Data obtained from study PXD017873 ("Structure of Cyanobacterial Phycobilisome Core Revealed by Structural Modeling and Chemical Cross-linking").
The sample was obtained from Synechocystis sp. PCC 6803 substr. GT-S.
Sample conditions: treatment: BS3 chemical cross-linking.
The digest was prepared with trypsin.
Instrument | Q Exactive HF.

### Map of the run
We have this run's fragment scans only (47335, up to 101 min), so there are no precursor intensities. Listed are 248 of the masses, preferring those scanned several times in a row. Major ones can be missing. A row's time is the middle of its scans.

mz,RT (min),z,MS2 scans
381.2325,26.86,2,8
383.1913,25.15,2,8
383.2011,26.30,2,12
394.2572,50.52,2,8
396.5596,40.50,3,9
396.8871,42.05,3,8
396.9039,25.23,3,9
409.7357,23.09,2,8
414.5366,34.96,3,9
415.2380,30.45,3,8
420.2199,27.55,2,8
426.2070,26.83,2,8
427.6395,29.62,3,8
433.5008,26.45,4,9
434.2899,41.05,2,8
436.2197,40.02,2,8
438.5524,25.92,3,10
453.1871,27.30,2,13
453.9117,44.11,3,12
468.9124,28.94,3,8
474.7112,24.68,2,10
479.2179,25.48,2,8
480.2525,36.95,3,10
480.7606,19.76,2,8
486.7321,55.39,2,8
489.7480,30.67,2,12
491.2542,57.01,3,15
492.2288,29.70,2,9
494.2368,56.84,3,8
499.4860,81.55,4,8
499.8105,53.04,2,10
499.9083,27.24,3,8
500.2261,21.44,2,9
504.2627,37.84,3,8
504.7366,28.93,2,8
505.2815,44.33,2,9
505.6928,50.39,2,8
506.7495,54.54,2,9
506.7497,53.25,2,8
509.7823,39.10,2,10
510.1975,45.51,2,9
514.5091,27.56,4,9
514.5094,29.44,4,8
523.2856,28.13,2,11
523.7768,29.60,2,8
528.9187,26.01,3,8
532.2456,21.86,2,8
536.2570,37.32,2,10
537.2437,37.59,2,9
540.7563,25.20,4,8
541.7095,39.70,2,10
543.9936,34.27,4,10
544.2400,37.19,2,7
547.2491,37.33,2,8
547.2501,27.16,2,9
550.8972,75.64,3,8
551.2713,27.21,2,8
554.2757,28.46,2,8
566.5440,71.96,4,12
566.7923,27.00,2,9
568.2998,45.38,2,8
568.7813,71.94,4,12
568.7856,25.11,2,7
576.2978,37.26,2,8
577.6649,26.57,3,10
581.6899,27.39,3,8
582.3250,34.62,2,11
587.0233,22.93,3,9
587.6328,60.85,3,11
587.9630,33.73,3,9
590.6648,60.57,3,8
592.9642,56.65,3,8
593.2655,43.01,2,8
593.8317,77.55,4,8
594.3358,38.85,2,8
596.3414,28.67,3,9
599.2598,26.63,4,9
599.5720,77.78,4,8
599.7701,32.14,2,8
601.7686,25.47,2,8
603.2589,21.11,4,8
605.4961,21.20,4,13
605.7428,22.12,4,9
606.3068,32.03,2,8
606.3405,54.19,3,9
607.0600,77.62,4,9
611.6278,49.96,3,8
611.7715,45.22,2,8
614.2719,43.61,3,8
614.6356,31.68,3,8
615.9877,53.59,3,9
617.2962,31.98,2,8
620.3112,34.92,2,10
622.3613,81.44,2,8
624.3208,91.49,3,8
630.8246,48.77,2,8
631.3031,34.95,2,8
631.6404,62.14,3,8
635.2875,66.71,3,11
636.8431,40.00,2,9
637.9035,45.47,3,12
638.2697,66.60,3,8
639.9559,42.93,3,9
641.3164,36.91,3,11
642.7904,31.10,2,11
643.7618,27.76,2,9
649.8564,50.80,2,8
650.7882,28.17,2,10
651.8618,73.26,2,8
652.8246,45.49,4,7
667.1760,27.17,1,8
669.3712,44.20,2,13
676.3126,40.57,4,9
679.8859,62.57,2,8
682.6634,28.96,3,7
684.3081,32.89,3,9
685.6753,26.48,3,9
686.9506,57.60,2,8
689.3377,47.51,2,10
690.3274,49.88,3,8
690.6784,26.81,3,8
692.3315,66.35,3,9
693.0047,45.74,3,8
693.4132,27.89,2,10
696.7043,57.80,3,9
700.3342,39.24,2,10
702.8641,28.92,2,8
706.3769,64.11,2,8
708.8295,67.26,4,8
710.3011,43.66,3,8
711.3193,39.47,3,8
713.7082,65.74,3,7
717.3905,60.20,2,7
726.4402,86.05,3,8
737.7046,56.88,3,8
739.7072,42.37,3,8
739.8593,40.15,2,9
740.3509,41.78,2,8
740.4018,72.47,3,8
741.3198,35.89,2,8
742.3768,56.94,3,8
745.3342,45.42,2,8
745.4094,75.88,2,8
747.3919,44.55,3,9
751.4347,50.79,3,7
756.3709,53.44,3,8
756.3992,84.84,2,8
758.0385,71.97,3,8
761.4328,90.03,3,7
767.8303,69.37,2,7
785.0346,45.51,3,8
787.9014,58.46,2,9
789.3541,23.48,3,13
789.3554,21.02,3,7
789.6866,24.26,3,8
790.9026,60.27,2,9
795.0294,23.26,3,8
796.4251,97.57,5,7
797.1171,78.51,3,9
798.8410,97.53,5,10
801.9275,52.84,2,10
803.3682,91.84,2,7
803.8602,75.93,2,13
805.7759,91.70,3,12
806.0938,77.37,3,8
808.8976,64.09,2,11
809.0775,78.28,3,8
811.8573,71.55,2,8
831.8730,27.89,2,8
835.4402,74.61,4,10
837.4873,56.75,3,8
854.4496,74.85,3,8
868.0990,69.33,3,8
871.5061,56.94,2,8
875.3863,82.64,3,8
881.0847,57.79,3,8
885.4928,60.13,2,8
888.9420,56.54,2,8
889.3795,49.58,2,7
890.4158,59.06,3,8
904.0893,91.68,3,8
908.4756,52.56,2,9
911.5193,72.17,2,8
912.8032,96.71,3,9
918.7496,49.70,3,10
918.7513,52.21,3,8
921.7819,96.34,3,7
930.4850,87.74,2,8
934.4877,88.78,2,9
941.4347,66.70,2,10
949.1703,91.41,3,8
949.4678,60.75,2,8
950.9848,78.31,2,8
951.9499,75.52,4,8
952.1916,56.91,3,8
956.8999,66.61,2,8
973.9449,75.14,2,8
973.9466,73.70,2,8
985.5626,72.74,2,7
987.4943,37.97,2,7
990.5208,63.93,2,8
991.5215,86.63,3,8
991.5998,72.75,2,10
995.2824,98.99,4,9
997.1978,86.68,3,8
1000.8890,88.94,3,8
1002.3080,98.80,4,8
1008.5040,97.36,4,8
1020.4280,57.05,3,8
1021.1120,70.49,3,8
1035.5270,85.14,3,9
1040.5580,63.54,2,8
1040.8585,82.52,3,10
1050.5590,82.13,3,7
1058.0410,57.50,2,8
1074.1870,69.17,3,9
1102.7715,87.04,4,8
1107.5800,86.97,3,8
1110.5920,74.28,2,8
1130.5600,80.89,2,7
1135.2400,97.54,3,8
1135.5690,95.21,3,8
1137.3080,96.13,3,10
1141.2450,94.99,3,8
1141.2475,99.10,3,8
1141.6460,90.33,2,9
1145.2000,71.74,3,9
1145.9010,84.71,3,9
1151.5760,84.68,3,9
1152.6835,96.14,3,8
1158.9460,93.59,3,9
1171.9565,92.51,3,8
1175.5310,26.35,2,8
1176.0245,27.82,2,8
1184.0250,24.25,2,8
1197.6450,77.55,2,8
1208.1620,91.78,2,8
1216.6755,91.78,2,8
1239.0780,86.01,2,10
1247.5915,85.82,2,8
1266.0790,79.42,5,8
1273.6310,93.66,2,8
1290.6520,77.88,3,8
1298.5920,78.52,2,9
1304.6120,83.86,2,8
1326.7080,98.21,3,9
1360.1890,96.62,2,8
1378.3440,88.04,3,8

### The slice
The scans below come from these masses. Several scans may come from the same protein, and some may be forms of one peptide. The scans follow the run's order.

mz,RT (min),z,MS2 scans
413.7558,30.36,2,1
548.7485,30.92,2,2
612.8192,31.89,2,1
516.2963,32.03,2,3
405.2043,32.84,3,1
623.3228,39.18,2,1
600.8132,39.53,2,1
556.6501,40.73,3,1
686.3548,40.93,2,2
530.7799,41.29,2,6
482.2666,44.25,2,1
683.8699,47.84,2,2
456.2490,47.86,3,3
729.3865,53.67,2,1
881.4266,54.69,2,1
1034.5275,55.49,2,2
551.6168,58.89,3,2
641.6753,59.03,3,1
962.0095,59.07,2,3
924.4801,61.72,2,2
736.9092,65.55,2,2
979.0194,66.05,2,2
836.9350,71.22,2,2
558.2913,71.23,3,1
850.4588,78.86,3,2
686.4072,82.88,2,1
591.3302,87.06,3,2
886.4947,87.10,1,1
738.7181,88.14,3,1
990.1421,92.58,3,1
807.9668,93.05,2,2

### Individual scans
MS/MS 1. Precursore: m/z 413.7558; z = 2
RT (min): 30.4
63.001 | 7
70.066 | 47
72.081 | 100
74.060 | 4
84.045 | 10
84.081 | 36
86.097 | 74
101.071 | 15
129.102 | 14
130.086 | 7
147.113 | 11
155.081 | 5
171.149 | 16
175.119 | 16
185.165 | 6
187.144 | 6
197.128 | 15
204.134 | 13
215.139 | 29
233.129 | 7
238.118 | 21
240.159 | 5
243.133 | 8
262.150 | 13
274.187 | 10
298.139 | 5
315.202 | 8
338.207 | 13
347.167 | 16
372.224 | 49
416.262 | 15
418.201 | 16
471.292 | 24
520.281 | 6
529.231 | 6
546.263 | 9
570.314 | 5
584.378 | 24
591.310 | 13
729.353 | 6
Putative peptide: EILVGPAK
Reliability: 99%
From: IMP dehydrogenase subunit (guaB, P73853)
Fragment assignments:
70.066,immonium P
72.081,immonium V
84.045,immonium E-H2O
84.081,immonium K-NH3
86.097,immonium L/I
129.102,y1-H2O
130.086,y1-NH3
147.113,y1
155.081,int(GP)
215.139,a2
243.133,b2
315.202,y3
338.207,b3-H2O
372.224,y4
471.292,y5
584.378,y6

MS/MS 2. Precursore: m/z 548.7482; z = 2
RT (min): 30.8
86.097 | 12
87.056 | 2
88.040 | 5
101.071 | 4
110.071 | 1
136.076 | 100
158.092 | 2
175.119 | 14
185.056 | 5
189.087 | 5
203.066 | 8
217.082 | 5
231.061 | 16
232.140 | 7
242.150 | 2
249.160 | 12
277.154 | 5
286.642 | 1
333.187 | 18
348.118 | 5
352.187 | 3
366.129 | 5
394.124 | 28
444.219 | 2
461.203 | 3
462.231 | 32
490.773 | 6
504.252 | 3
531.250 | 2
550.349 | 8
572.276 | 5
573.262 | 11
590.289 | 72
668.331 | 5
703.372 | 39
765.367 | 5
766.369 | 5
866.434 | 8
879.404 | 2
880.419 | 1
Putative peptide: DDYLQETGR
Reliability: 99%
From: IMP dehydrogenase subunit (guaB, P73853)
Fragment assignments:
86.097,immonium L/I
88.040,a1
101.071,immonium Q
136.076,immonium Y
158.092,y1-NH3
175.119,y1
203.066,a2
231.061,b2
232.140,y2
242.150,int(LQ)
249.160,int(YL-CO)
277.154,int(YL)
286.642,y5-H2O^2
333.187,y3
352.187,y6^2
366.129,a3
394.124,b3
444.219,y4-H2O
462.231,y4
572.276,y5-H2O
573.262,y5-NH3
590.289,y5
703.372,y6
866.434,y7

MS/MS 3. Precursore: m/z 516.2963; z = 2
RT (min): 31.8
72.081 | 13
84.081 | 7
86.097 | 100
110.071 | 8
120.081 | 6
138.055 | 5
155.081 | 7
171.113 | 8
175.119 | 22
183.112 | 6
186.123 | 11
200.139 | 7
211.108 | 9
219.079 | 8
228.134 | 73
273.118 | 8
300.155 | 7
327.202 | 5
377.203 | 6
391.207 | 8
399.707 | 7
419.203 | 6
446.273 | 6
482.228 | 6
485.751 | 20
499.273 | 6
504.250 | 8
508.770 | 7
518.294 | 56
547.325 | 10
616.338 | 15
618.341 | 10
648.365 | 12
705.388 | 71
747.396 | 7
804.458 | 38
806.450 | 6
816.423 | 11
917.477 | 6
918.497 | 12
Putative peptide: INVGTTGTIR
Reliability: 99%
From: IMP dehydrogenase subunit (guaB, P73853)
Fragment assignments:
72.081,immonium V
86.097,immonium L/I
175.119,y1
200.139,a2
211.108,b2-NH3
228.134,b2
327.202,b3
446.273,y4
547.325,y5
648.365,y6
705.388,y7
804.458,y8
918.497,y9

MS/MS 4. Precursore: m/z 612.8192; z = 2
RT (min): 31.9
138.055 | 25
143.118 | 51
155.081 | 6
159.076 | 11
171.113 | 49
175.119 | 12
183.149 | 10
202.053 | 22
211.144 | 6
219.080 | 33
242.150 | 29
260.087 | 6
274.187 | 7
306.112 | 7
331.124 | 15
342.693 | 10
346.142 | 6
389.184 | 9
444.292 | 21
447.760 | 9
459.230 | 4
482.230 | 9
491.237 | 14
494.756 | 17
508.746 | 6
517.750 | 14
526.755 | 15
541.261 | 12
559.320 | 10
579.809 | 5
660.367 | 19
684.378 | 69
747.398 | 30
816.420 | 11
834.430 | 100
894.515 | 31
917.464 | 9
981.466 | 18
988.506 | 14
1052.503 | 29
Putative peptide: ASGDPIPQNVAR
Reliability: 60%
From: Sll1873 protein (sll1873, P74135), if the peptide is right
Fragment assignments:
159.076,b2
175.119,y1
260.087,int(SGD)
331.124,b4
342.693,y6^2
447.760,y8^2
541.261,b6
684.378,y6
894.515,y8

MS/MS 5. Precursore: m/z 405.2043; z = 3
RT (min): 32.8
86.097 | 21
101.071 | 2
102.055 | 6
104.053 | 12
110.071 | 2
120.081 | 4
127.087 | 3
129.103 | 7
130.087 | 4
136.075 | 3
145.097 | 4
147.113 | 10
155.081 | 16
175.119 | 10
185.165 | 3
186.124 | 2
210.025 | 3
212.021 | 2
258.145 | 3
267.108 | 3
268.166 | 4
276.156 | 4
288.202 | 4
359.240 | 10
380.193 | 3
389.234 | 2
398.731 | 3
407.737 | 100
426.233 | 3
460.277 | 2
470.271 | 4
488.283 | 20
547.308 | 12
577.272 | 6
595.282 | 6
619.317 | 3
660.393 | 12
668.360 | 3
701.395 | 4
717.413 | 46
Putative peptide: EHLQSMEALR
Reliability: 99%
From: Protein translocase subunit SecA (secA, Q55709)
Fragment assignments:
86.097,immonium L/I
101.071,immonium Q
102.055,a1
104.053,immonium M
110.071,immonium H
175.119,y1
267.108,b2
288.202,y2
359.240,y3
380.193,b3
470.271,y4-H2O
488.283,y4
577.272,b5-H2O
595.282,b5
619.317,y5

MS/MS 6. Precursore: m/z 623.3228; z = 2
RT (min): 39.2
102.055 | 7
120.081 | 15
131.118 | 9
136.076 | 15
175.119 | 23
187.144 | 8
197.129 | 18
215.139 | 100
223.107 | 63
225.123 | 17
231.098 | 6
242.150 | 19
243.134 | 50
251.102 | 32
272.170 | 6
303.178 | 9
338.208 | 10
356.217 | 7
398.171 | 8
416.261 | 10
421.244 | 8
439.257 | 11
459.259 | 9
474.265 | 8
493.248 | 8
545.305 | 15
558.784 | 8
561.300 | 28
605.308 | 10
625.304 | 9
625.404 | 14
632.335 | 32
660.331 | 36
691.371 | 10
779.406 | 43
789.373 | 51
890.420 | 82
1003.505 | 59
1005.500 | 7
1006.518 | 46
Putative peptide: EILTEDEIQR
Reliability: 90%
From: Twitching mobility protein (pilT, P74349)
Fragment assignments:
102.055,a1
175.119,y1
215.139,a2
225.123,b2-H2O
231.098,int(TE)
242.150,int(IQ)
243.134,b2
303.178,y2
338.208,b3-H2O
356.217,b3
416.261,y3
439.257,b4-H2O
493.248,y8-H2O^2
545.305,y4
660.331,y5
789.373,y6
890.420,y7
1003.505,y8

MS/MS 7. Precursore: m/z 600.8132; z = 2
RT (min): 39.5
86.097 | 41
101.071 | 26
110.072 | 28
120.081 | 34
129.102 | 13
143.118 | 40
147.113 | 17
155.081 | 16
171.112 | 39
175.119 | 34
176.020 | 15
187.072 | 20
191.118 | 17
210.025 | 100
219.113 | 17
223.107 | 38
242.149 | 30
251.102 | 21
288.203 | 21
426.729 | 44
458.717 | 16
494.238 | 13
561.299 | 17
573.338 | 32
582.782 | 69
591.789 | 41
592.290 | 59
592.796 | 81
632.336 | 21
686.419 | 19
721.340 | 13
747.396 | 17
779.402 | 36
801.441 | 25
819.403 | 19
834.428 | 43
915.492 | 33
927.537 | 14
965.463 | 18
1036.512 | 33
Putative peptide: ADVNDLANLQK
Reliability: 99%
From: CDP-glucose-4,6-dehydratase (rfbG, P72886)
Fragment assignments:
86.097,immonium L/I
101.071,immonium Q
129.102,y1-H2O
147.113,y1
187.072,b2
573.338,y5
686.419,y6
801.441,y7
915.492,y8
1036.512,b10-H2O

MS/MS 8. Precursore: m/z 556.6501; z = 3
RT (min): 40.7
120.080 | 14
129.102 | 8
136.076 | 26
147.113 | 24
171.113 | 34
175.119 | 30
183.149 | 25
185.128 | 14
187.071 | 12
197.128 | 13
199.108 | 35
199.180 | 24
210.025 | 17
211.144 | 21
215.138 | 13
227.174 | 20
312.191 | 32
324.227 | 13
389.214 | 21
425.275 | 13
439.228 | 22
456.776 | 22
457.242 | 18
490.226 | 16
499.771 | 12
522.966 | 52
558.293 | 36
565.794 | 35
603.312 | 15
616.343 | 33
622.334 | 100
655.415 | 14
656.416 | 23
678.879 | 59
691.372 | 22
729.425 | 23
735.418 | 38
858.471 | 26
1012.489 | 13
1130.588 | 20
Putative peptide: TPLIISGQVERPTEK
Reliability: 90%
From: Protein translocase subunit SecA (secA, Q55709)
Fragment assignments:
129.102,y1-H2O
147.113,y1
171.113,a2
183.149,int(PL-CO)
199.108,b2
199.180,int(LI-CO)
211.144,int(PL)
227.174,int(LI)
312.191,b3
324.227,int(PLI)
425.275,b4
522.966,y14^3
565.794,y10^2
622.334,y11^2
678.879,y12^2
735.418,y13^2
858.471,y7
1130.588,y10

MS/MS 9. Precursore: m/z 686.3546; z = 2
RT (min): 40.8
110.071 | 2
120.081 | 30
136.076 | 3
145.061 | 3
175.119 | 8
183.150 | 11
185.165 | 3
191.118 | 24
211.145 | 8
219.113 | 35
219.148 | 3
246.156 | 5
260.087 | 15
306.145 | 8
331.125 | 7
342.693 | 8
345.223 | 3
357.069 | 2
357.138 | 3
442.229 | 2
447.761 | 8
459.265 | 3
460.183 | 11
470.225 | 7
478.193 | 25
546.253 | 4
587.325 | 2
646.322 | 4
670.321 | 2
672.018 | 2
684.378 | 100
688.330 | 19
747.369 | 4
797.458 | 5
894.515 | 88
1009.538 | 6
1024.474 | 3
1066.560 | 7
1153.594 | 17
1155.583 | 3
Putative peptide: FASGDPIPQNVAR
Reliability: 99%
From: Sll1873 protein (sll1873, P74135)
Fragment assignments:
120.081,immonium F
145.061,int(SG)
175.119,y1
183.150,int(PI-CO)
191.118,a2
211.145,int(PI)
219.113,b2
246.156,y2
260.087,int(SGD)
306.145,b3
331.125,int(ASGD)
342.693,y6^2
345.223,y3
357.138,int(SGDP)
447.761,y8^2
459.265,y4
460.183,b5-H2O
478.193,b5
587.325,y5
670.321,b7-H2O
684.378,y6
688.330,b7
797.458,y7
894.515,y8
1009.538,y9
1066.560,y10
1153.594,y11

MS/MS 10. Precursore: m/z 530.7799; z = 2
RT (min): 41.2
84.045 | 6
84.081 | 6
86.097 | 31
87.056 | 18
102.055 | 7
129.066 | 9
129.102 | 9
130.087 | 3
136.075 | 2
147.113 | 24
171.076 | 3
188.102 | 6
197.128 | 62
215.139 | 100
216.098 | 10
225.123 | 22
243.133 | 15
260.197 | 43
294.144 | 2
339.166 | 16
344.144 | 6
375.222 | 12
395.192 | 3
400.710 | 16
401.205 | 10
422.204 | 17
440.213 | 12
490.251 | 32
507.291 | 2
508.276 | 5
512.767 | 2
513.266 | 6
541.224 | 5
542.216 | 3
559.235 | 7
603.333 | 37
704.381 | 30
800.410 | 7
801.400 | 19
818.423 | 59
Putative peptide: ELSDNIELK
Reliability: 75%
From: UvrABC system protein A (uvrA, P73412), if the peptide is right
Fragment assignments:
84.045,immonium E-H2O
84.081,immonium K-NH3
86.097,immonium L/I
87.056,immonium N
102.055,a1
129.102,y1-H2O
130.087,y1-NH3
147.113,y1
215.139,a2
225.123,b2-H2O
243.133,b2
260.197,y2
400.710,y7-H2O^2
401.205,y7-NH3^2
541.224,b5-H2O
559.235,b5
800.410,y7-H2O
801.400,y7-NH3
818.423,y7

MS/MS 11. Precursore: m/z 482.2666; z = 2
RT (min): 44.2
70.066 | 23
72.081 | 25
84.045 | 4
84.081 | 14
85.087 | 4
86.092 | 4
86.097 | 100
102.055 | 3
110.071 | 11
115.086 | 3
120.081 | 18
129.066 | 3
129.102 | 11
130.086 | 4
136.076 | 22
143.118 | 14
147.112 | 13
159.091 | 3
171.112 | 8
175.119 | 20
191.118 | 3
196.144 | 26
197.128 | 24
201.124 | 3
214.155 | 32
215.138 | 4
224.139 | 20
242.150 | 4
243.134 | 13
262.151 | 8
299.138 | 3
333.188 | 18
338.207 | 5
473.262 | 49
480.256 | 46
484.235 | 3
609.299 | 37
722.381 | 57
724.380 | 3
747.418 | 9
Putative peptide: QILEFASR
Reliability: 99%
From: CDP-glucose-4,6-dehydratase (rfbG, P72886)
Fragment assignments:
84.045,immonium E-H2O
86.097,immonium L/I
102.055,immonium E
120.081,immonium F
175.119,y1
214.155,a2
215.138,int(LE-CO)
224.139,b2-H2O
242.150,b2
243.134,int(LE)
262.151,y2
333.188,y3
338.207,b3-NH3
473.262,parent-H2O^2
480.256,y4
609.299,y5
722.381,y6

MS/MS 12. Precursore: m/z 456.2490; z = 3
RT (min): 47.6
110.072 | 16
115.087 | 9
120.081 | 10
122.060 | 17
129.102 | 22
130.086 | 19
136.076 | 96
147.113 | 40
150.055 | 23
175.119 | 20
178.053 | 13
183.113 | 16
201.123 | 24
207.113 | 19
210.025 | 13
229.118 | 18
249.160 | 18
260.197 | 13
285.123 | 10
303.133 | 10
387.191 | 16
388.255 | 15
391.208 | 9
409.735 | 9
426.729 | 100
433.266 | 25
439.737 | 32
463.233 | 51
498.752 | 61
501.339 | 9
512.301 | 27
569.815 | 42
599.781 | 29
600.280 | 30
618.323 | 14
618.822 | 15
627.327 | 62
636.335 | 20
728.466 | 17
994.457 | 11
Putative peptide: LDDGTHNLLGAIK
Reliability: 99%
From: IMP dehydrogenase subunit (guaB, P73853)
Fragment assignments:
110.072,immonium H
129.102,y1-H2O
130.086,y1-NH3
147.113,y1
201.123,a2
229.118,b2
260.197,y2
388.255,y4
433.266,y8^2
501.339,y5
512.301,y10^2
569.815,y11^2
618.323,y12-H2O^2
618.822,y12-H2O^2+i
627.327,y12^2
728.466,y7

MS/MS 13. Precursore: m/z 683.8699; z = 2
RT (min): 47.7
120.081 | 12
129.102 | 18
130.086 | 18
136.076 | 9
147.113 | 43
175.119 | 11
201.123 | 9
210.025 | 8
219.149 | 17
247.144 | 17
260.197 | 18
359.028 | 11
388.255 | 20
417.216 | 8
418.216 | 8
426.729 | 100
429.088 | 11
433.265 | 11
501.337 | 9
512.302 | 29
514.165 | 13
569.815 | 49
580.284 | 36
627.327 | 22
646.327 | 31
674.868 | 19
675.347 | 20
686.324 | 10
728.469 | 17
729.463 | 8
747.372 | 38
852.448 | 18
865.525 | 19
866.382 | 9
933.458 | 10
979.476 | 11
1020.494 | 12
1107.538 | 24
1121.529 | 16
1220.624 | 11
Same neutral mass as scan 12, at another charge and at about the same time. The peaks in common include that scan's y2, y4, y5, y7, y8^2, y10^2, y11^2 and y12^2.
Putative peptide: LDDGTHNLLGAIK
Reliability: 99%
From: IMP dehydrogenase subunit (guaB, P73853)
Fragment assignments:
129.102,y1-H2O
130.086,y1-NH3
147.113,y1
201.123,a2
260.197,y2
388.255,y4
433.265,y8^2
501.337,y5
512.302,y10^2
569.815,y11^2
627.327,y12^2
674.868,parent-H2O^2
728.469,y7
865.525,y8
979.476,b9
1107.538,b11
1220.624,b12
Looks chimeric with: VFTSWTGGGAAASR [z=2] - y1 175.119, b2 247.144, y8 646.327, y9 747.372, y10 933.458, y12 1121.529

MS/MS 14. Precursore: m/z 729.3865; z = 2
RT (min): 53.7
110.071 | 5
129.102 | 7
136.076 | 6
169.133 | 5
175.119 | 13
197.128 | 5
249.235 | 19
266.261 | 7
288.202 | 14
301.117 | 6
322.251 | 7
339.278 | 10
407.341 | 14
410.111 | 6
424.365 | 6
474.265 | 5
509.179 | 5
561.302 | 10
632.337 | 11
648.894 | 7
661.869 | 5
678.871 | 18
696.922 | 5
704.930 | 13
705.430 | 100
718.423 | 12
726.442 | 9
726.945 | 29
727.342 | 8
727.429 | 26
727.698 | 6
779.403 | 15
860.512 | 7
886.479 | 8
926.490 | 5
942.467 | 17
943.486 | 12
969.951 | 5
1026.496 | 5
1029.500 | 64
Putative peptide: ITEEVALEMAPVR
Reliability: 60%
From: Twitching mobility protein (pilT, P74349), if the peptide is right
Fragment assignments:
175.119,y1
197.128,b2-H2O
886.479,y8

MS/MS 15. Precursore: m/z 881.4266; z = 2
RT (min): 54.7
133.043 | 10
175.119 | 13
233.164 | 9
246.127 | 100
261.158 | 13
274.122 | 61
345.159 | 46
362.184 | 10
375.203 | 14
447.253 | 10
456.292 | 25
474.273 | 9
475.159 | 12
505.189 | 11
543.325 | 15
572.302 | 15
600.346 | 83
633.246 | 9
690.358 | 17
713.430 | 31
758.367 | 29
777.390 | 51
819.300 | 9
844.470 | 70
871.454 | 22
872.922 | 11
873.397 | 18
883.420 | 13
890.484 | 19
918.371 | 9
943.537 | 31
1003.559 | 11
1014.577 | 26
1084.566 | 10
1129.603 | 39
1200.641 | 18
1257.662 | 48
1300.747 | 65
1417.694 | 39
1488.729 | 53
Putative peptide: C[Carbamidomethyl]IAC[Carbamidomethyl]GADAVMIGSPIAR
Reliability: 99%
From: IMP dehydrogenase subunit (guaB, P73853)
Fragment assignments:
133.043,a1
175.119,y1
246.127,a2
274.122,b2
345.159,b3
456.292,y4
505.189,b4
543.325,y5
600.346,y6
633.246,b6
713.430,y7
844.470,y8
943.537,y9
1014.577,y10
1129.603,y11
1200.641,y12
1257.662,y13
1417.694,y14
1488.729,y15

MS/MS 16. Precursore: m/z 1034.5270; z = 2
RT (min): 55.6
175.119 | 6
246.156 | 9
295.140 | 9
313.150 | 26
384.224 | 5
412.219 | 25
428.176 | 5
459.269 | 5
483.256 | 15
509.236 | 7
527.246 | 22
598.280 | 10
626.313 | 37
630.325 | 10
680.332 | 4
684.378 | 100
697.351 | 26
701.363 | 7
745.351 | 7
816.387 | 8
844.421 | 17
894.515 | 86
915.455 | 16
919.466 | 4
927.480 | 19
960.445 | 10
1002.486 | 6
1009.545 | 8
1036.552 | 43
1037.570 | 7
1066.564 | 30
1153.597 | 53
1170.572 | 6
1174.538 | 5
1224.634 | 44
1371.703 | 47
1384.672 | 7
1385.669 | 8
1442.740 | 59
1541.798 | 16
Against scan 9, the neutral mass is about 696.34 Da heavier. Recurring here: that scan's y1, y2, y4, y6, y8, y9, y10 and y11. Moved by the same mass: scan 9's b2 to 915.455 (b9 here), b3 to 1002.486 (b10 here), b5 to 1174.538 (b12 here), b7 to 1384.672 (b14 here).
Putative peptide: VDPSQVAFASGDPIPQNVAR
Reliability: 99%
From: Sll1873 protein (sll1873, P74135)
Fragment assignments:
175.119,y1
246.156,y2
295.140,int(PSQ-H2O)
313.150,int(PSQ)
412.219,int(PSQV)
428.176,int(DPSQ)
459.269,y4
483.256,int(PSQVA)
509.236,b5-H2O
527.246,b5
626.313,b6
630.325,int(PSQVAF)
684.378,y6
697.351,b7
844.421,b8
894.515,y8
915.455,b9
927.480,y18^2
1002.486,b10
1009.545,y9
1066.564,y10
1153.597,y11
1174.538,b12
1224.634,y12
1371.703,y13
1384.672,b14
1385.669,b14+i
1442.740,y14
1541.798,y15

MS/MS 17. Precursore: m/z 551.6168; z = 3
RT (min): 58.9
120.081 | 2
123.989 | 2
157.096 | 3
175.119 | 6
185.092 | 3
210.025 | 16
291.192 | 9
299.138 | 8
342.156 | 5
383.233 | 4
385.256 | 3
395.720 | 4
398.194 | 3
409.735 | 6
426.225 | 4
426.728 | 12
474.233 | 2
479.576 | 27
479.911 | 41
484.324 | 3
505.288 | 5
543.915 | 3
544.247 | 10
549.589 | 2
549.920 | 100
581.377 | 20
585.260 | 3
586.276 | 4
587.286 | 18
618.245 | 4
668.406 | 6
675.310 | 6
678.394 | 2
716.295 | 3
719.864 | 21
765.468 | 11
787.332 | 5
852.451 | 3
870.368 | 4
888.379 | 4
Putative peptide: GFHWGMATPSPVLPR
Reliability: 99%
From: IMP dehydrogenase subunit (guaB, P73853)
Fragment assignments:
120.081,immonium F
175.119,y1
291.192,y5^2
342.156,b3
383.233,y7^2
385.256,y3
484.324,y4
581.377,y5
585.260,b5
668.406,y6
716.295,b6
765.468,y7
787.332,b7
870.368,b8-H2O
888.379,b8

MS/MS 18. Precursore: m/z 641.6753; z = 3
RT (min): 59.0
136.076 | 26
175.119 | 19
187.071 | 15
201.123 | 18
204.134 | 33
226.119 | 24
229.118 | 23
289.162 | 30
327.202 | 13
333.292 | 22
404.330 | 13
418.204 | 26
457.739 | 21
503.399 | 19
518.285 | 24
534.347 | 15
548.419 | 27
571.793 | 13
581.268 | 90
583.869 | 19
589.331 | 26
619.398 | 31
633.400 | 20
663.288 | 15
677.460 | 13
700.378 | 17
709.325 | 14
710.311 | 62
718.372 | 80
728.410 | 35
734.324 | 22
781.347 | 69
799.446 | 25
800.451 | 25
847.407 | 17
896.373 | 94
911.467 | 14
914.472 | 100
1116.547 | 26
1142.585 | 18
Putative peptide: GVLGVGVPQPTAIADC[Carbamidomethyl]AAAR
Reliability: 90%
From: IMP dehydrogenase subunit (guaB, P73853)
Fragment assignments:
175.119,y1
327.202,b4
663.288,y6
734.324,y7
847.407,y8
1116.547,y11

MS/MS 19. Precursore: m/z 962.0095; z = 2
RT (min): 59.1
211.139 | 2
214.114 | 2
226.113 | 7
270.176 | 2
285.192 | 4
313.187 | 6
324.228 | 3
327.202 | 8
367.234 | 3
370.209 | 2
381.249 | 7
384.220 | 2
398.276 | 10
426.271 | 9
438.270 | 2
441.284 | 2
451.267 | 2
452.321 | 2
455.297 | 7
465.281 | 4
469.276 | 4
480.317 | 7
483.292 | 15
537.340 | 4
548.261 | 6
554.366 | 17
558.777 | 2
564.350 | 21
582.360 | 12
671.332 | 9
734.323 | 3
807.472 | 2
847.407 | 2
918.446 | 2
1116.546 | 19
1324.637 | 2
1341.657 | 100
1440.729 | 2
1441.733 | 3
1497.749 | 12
Same neutral mass as scan 18, at another charge and at about the same time. The peaks in common include that scan's b4, y7, y8 and y11.
Putative peptide: GVLGVGVPQPTAIADC[Carbamidomethyl]AAAR
Reliability: 90%
From: IMP dehydrogenase subunit (guaB, P73853)
Fragment assignments:
313.187,int(GVGV)
327.202,b4
398.276,a5
426.271,b5
455.297,a6
465.281,b6-H2O
483.292,b6
548.261,y5
554.366,a7
558.777,y11^2
564.350,b7-H2O
582.360,b7
671.332,y13^2
734.323,y7
807.472,b9
847.407,y8
918.446,y9
1116.546,y11
1324.637,y13-NH3
1341.657,y13
1440.729,y14
1441.733,y14+i
1497.749,y15

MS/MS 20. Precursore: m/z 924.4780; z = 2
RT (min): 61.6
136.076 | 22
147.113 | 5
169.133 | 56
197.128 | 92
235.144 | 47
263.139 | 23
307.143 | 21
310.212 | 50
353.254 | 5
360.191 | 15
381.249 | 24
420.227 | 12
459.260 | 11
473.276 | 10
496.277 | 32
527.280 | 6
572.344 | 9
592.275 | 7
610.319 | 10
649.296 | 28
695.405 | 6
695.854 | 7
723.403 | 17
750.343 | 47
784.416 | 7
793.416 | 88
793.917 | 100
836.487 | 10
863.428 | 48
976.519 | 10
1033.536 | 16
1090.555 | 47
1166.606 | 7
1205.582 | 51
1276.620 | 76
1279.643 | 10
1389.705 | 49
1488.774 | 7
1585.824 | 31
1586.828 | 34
Putative peptide: YVPVIADGGIITGGDIC[Carbamidomethyl]K
Reliability: 99%
From: IMP dehydrogenase subunit (guaB, P73853)
Fragment assignments:
136.076,immonium Y
147.113,y1
169.133,int(VP-CO)
197.128,int(VP)
235.144,a2
263.139,b2
307.143,y2
310.212,int(PVI)
360.191,b3
381.249,int(PVIA)
420.227,y3
459.260,b4
496.277,int(PVIAD)
572.344,b5
592.275,y5
649.296,y6
750.343,y7
784.416,y16-H2O^2
793.416,y16^2
793.917,y16^2+i
863.428,y8
976.519,y9
1033.536,y10
1090.555,y11
1205.582,y12
1276.620,y13
1389.705,y14
1488.774,y15
1585.824,y16
1586.828,y16+i

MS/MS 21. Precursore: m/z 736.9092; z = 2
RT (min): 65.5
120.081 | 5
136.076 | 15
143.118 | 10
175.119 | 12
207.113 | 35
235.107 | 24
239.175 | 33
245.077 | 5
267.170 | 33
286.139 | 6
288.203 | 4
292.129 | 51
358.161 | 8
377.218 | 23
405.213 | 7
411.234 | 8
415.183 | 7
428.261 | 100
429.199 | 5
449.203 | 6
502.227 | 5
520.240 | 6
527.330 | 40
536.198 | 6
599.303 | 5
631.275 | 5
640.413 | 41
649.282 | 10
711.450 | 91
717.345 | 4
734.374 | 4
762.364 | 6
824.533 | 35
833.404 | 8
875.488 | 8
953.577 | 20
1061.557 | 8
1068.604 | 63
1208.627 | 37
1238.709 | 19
Putative peptide: AYGIDEIALVPGVR
Reliability: 99%
From: IMP dehydrogenase subunit (guaB, P73853)
Fragment assignments:
136.076,immonium Y
175.119,y1
207.113,a2
235.107,b2
245.077,int(DE)
286.139,int(GID)
292.129,b3
358.161,int(IDE)
377.218,a4
405.213,b4
411.234,y4-NH3
415.183,int(GIDE)
428.261,y4
429.199,int(DEIA)
449.203,int(YGID)
502.227,b5-H2O
520.240,b5
527.330,y5
631.275,b6-H2O
640.413,y6
649.282,b6
711.450,y7
734.374,a7
762.364,b7
824.533,y8
833.404,b8
953.577,y9
1068.604,y10
1238.709,y12

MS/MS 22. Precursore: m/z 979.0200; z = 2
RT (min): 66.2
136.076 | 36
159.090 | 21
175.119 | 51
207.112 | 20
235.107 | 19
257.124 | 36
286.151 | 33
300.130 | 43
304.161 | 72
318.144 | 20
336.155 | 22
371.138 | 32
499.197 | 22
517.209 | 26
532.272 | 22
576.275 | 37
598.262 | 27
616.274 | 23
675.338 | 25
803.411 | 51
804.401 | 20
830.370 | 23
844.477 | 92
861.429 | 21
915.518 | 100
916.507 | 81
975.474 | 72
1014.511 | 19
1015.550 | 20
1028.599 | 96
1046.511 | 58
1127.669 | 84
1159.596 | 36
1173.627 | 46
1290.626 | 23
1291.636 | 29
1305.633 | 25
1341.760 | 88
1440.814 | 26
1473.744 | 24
Putative peptide: EMQQVDVVIAPSLLTEGK
Reliability: 90%
From: IMP dehydrogenase subunit (guaB, P73853)
Fragment assignments:
371.138,b3-H2O
499.197,b4-H2O
517.209,b4
598.262,b5-H2O
616.274,b5
830.370,b7
844.477,y8
915.518,y9
1028.599,y10
1127.669,y11
1341.760,y13
1440.814,y14

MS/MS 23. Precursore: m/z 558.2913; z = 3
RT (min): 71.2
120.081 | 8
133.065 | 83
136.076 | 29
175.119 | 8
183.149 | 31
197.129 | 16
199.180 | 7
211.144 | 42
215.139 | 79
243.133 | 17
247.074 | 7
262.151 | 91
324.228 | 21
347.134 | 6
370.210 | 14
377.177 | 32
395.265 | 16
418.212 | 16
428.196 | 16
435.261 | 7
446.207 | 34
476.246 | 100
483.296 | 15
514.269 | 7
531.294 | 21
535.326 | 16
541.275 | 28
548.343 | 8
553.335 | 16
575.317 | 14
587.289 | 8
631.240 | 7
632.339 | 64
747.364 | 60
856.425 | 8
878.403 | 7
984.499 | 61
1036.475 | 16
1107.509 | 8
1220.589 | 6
Putative peptide: EIPIIASAMDGVVDSR
Reliability: 99%
From: IMP dehydrogenase subunit (guaB, P73853)
Fragment assignments:
175.119,y1
183.149,int(IP-CO)
211.144,int(IP)
215.139,a2
243.133,b2
247.074,int(MD)
262.151,y2
324.228,int(IPI)
377.177,y3
395.265,int(PIIA)
435.261,b4-H2O
476.246,y4
548.343,b5-H2O
553.335,int(PIIASA)
575.317,y5
632.339,y6
747.364,y7
878.403,y8
1036.475,y10
1107.509,y11
1220.589,y12

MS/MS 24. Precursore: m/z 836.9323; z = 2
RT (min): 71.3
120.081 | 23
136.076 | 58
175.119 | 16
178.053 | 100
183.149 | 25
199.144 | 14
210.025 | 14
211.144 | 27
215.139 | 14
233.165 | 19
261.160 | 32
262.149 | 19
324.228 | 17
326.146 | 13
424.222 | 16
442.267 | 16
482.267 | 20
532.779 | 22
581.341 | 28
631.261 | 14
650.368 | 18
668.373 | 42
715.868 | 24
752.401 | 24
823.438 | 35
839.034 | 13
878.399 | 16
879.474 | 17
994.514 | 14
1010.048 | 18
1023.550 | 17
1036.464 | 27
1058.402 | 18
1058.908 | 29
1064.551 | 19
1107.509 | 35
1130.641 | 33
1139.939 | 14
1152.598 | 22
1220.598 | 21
The same neutral mass as scan 23, at another charge and at about the same time. Recurring here: scan 23's y1, y2, y8, y10, y11 and y12.
Putative peptide: EIPIIASAMDGVVDSR
Reliability: 90%
From: IMP dehydrogenase subunit (guaB, P73853)
Fragment assignments:
175.119,y1
215.139,a2
262.149,y2
715.868,y14^2
878.399,y8
1036.464,y10
1107.509,y11
1220.598,y12

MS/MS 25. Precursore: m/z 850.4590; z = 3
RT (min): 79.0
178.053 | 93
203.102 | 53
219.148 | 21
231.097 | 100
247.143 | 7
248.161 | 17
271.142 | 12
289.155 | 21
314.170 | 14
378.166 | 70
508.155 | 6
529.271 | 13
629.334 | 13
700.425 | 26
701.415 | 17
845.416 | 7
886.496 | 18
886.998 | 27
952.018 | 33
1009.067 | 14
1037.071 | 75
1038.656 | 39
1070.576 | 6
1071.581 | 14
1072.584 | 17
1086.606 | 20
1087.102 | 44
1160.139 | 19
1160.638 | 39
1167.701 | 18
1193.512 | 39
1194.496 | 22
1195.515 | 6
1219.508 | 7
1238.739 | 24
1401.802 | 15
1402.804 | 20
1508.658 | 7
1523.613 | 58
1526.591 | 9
Putative peptide: TEFVGLMQELYAEPIKPELITK
Reliability: 99%
From: IMP dehydrogenase subunit (guaB, P73853)
Fragment assignments:
203.102,a2
219.148,int(FV-CO)
231.097,b2
247.143,int(FV)
248.161,y2
378.166,b3
629.334,b6-H2O
700.425,y6
886.496,y15^2
886.998,y15^2+i
952.018,y16^2
1037.071,y18^2
1038.656,y9
1086.606,y19^2
1087.102,y19^2+i
1160.139,y20^2
1160.638,y20^2+i
1167.701,y10
1238.739,y11
1401.802,y12
1402.804,y12+i

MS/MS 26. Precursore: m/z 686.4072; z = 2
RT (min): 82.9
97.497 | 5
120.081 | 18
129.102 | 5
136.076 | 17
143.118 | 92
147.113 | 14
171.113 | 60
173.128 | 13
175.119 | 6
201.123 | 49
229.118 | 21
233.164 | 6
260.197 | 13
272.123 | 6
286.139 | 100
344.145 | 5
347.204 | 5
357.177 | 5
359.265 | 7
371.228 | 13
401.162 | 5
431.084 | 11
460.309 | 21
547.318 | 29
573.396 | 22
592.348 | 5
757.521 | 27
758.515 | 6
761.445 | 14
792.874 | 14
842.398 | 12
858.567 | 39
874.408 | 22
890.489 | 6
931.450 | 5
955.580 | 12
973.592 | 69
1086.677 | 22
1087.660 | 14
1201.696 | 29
Putative peptide: GLDLDTAILTVLK
Reliability: 99%
From: Glutamate--ammonia ligase (glnN, P77970)
Fragment assignments:
129.102,y1-H2O
143.118,a2
147.113,y1
171.113,b2
173.128,int(TV-CO)
201.123,int(TV)
229.118,int(LD)
260.197,y2
286.139,b3
344.145,int(DLD)
359.265,y3
460.309,y4
573.396,y5
592.348,y11-H2O^2
757.521,y7
858.567,y8
955.580,y9-H2O
973.592,y9
1086.677,y10
1201.696,y11

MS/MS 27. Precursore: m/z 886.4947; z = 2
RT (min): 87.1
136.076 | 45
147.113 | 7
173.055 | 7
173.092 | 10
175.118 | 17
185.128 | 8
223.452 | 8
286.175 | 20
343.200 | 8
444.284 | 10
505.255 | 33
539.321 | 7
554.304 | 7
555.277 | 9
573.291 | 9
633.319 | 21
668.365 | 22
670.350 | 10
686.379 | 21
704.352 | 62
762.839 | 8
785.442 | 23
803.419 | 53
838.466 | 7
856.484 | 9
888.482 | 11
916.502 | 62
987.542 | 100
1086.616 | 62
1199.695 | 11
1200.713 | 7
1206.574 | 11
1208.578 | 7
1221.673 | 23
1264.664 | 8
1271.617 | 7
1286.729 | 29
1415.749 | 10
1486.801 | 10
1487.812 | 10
Putative peptide: TAIAESLVAIVAQGLC[Carbamidomethyl]R
Reliability: 99%
From: Twitching mobility protein (pilT, P74349)
Fragment assignments:
173.092,b2
175.118,y1
185.128,int(AI)
286.175,b3
505.255,y4
555.277,b6-H2O
573.291,b6
633.319,y5
668.365,b7-H2O
686.379,b7
704.352,y6
785.442,b8
803.419,y7
838.466,b9-H2O
856.484,b9
916.502,y8
987.542,y9
1086.616,y10
1199.695,y11
1286.729,y12
1415.749,y13
1486.801,y14
1487.812,y14+i

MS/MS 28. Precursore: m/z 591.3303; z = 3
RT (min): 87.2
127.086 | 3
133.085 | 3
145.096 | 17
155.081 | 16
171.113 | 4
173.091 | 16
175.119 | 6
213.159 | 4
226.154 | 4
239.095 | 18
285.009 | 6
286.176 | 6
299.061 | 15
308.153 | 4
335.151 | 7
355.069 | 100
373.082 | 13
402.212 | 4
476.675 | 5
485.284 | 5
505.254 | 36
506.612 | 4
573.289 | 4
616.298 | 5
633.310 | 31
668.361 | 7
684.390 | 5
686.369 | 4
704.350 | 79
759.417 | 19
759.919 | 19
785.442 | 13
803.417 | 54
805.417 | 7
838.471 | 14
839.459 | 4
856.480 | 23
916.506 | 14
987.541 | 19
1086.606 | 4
Same neutral mass as scan 27, in a different charge state and at about the same time. The peaks in common include scan 27's y1, y4, y5, y6, y7, y8, y9 and y10.
Putative peptide: TAIAESLVAIVAQGLC[Carbamidomethyl]R
Reliability: 99%
From: Twitching mobility protein (pilT, P74349)
Fragment assignments:
145.096,a2
155.081,b2-H2O
171.113,int(VA)
173.091,b2
175.119,y1
213.159,int(LV)
286.176,b3
335.151,y2
402.212,y7^2
505.254,y4
573.289,b6
633.310,y5
668.361,b7-H2O
686.369,b7
704.350,y6
785.442,b8
803.417,y7
838.471,b9-H2O
856.480,b9
916.506,y8
987.541,y9
1086.606,y10

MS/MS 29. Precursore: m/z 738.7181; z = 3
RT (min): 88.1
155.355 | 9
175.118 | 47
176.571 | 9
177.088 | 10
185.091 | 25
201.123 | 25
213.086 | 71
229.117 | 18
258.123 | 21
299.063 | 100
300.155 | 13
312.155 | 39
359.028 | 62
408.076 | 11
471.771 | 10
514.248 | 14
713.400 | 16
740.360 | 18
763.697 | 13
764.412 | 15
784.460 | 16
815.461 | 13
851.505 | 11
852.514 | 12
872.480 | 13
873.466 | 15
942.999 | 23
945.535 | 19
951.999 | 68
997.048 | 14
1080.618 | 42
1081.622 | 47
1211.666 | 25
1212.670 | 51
Putative peptide: DPVGTFATNVMGTAHLLEALR with an M+1 precursor
Reliability: 85%
Next best: DPVGTFATN[Deamidated]VMGTAHLLEALR (confidence 5%)
From: CDP-glucose-4,6-dehydratase (rfbG, P72886)
Fragment assignments (best match):
175.118,y1
185.091,a2
213.086,b2
312.155,b3
851.505,y7
852.514,y7+i
872.480,y16^2
942.999,y18-NH3^2
1080.618,y10
1081.622,y10+i
1211.666,y11
1212.670,y11+i

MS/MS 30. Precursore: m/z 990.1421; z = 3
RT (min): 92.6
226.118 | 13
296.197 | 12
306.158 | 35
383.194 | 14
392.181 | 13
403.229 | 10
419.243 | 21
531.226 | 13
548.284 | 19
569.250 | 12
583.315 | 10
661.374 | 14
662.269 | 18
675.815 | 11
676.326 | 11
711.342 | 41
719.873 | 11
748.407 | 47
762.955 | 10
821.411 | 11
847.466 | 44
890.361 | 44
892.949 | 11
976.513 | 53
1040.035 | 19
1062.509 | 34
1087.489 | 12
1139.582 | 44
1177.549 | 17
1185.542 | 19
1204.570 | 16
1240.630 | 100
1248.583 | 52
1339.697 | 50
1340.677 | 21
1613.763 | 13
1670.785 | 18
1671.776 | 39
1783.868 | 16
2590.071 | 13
Putative peptide: LC[Carbamidomethyl]QEMPMPVVLGNC[Carbamidomethyl]VTYEVSLELMR
Reliability: 99%
From: IMP dehydrogenase subunit (guaB, P73853)
Fragment assignments:
296.197,int(PVV)
306.158,y2
392.181,int(YEV)
419.243,y3
531.226,b4
548.284,y4
661.374,y5
662.269,b5
748.407,y6
847.466,y7
890.361,b7
976.513,y8
1040.035,y18^2
1139.582,y9
1185.542,b10
1240.630,y10
1339.697,y11
1613.763,y13
1670.785,y14
1783.868,y15

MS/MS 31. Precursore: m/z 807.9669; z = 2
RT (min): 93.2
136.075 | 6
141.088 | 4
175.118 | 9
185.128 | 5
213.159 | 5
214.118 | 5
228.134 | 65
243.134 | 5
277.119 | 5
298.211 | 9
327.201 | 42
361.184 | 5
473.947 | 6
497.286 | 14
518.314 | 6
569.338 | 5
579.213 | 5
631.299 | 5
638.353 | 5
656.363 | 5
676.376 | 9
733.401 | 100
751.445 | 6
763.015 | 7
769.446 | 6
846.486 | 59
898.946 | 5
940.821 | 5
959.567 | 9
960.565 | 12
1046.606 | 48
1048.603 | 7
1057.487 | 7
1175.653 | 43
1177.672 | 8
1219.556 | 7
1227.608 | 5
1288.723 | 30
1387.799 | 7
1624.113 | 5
Putative peptide: INVLESLLGSAMVLR
Reliability: 99%
From: Twitching mobility protein (pilT, P74349)
Fragment assignments:
175.118,y1
213.159,int(VL)
214.118,int(NV)
228.134,b2
243.134,int(LE)
327.201,b3
518.314,y4
569.338,b5
638.353,b6-H2O
656.363,b6
676.376,y6
733.401,y7
751.445,b7-H2O
769.446,b7
846.486,y8
959.567,y9
1046.606,y10
1175.653,y11
1288.723,y12
1387.799,y13

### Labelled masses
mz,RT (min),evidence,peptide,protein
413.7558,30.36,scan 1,EILVGPAK,guaB
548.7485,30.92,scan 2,DDYLQETGR,guaB
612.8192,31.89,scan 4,ASGDPIPQNVAR (uncertain),"Sll1873 protein (P74135), if the peptide is right"
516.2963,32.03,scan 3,INVGTTGTIR,guaB
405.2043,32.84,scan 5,EHLQSMEALR,secA
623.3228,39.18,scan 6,EILTEDEIQR,pilT
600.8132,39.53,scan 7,ADVNDLANLQK,rfbG
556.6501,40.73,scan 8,TPLIISGQVERPTEK,secA
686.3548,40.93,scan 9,FASGDPIPQNVAR,Sll1873 protein (P74135)
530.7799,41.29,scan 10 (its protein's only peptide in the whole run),ELSDNIELK (uncertain),"uvrA, if the peptide is right (rests on one peptide)"
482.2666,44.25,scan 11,QILEFASR,rfbG
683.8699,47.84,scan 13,LDDGTHNLLGAIK,guaB
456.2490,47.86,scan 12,LDDGTHNLLGAIK,guaB
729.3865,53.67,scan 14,ITEEVALEMAPVR (uncertain),"pilT, if the peptide is right"
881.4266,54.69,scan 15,C[Carbamidomethyl]IAC[Carbamidomethyl]GADAVMIGSPIAR,guaB
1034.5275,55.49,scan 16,VDPSQVAFASGDPIPQNVAR,Sll1873 protein (P74135)
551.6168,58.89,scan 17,GFHWGMATPSPVLPR,guaB
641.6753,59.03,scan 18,GVLGVGVPQPTAIADC[Carbamidomethyl]AAAR,guaB
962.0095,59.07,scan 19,GVLGVGVPQPTAIADC[Carbamidomethyl]AAAR,guaB
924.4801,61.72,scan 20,YVPVIADGGIITGGDIC[Carbamidomethyl]K,guaB
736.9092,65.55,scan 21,AYGIDEIALVPGVR,guaB
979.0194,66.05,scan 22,EMQQVDVVIAPSLLTEGK,guaB
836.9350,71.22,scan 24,EIPIIASAMDGVVDSR,guaB
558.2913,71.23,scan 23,EIPIIASAMDGVVDSR,guaB
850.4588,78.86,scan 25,TEFVGLMQELYAEPIKPELITK,guaB
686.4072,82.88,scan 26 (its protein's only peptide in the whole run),GLDLDTAILTVLK,glnN (rests on one peptide)
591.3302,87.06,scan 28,TAIAESLVAIVAQGLC[Carbamidomethyl]R,pilT
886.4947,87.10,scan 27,TAIAESLVAIVAQGLC[Carbamidomethyl]R,pilT
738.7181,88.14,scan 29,DPVGTFATNVMGTAHLLEALR with an M+1 precursor,rfbG
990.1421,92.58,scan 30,LC[Carbamidomethyl]QEMPMPVVLGNC[Carbamidomethyl]VTYEVSLELMR,guaB
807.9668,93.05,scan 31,INVLESLLGSAMVLR,pilT

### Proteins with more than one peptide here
- Scans 1, 2, 3, 12, 13, 15, 17, 18, 19, 20, 21, 22, 23, 24, 25 and 30: 13 peptides of IMP dehydrogenase subunit (guaB, P73853). These scans cover residues 14-27, 46-61, 100-121, 182-206, 226-289, 297-311, 315-345 and 358-375 of its 387 residues.
- Scans 5 and 8: 2 peptides of Protein translocase subunit SecA (secA, Q55709). These scans cover residues 224-238 and 871-880 of its 932 residues.
- Scans 6, 27, 28 and 31: 3 peptides of Twitching mobility protein (pilT, P74349). These scans cover residues 130-139, 159-173 and 330-346 of its 428 residues. Scan 14 may belong here too.
- Scans 7, 11 and 29: 3 peptides of CDP-glucose-4,6-dehydratase (rfbG, P72886). These scans cover residues 65-75, 100-120 and 269-276 of its 360 residues.
- Scans 9 and 16: 2 peptides of Sll1873 protein (sll1873, P74135). These scans cover residues 81-100 of its 121 residues. Scan 4 may belong here too.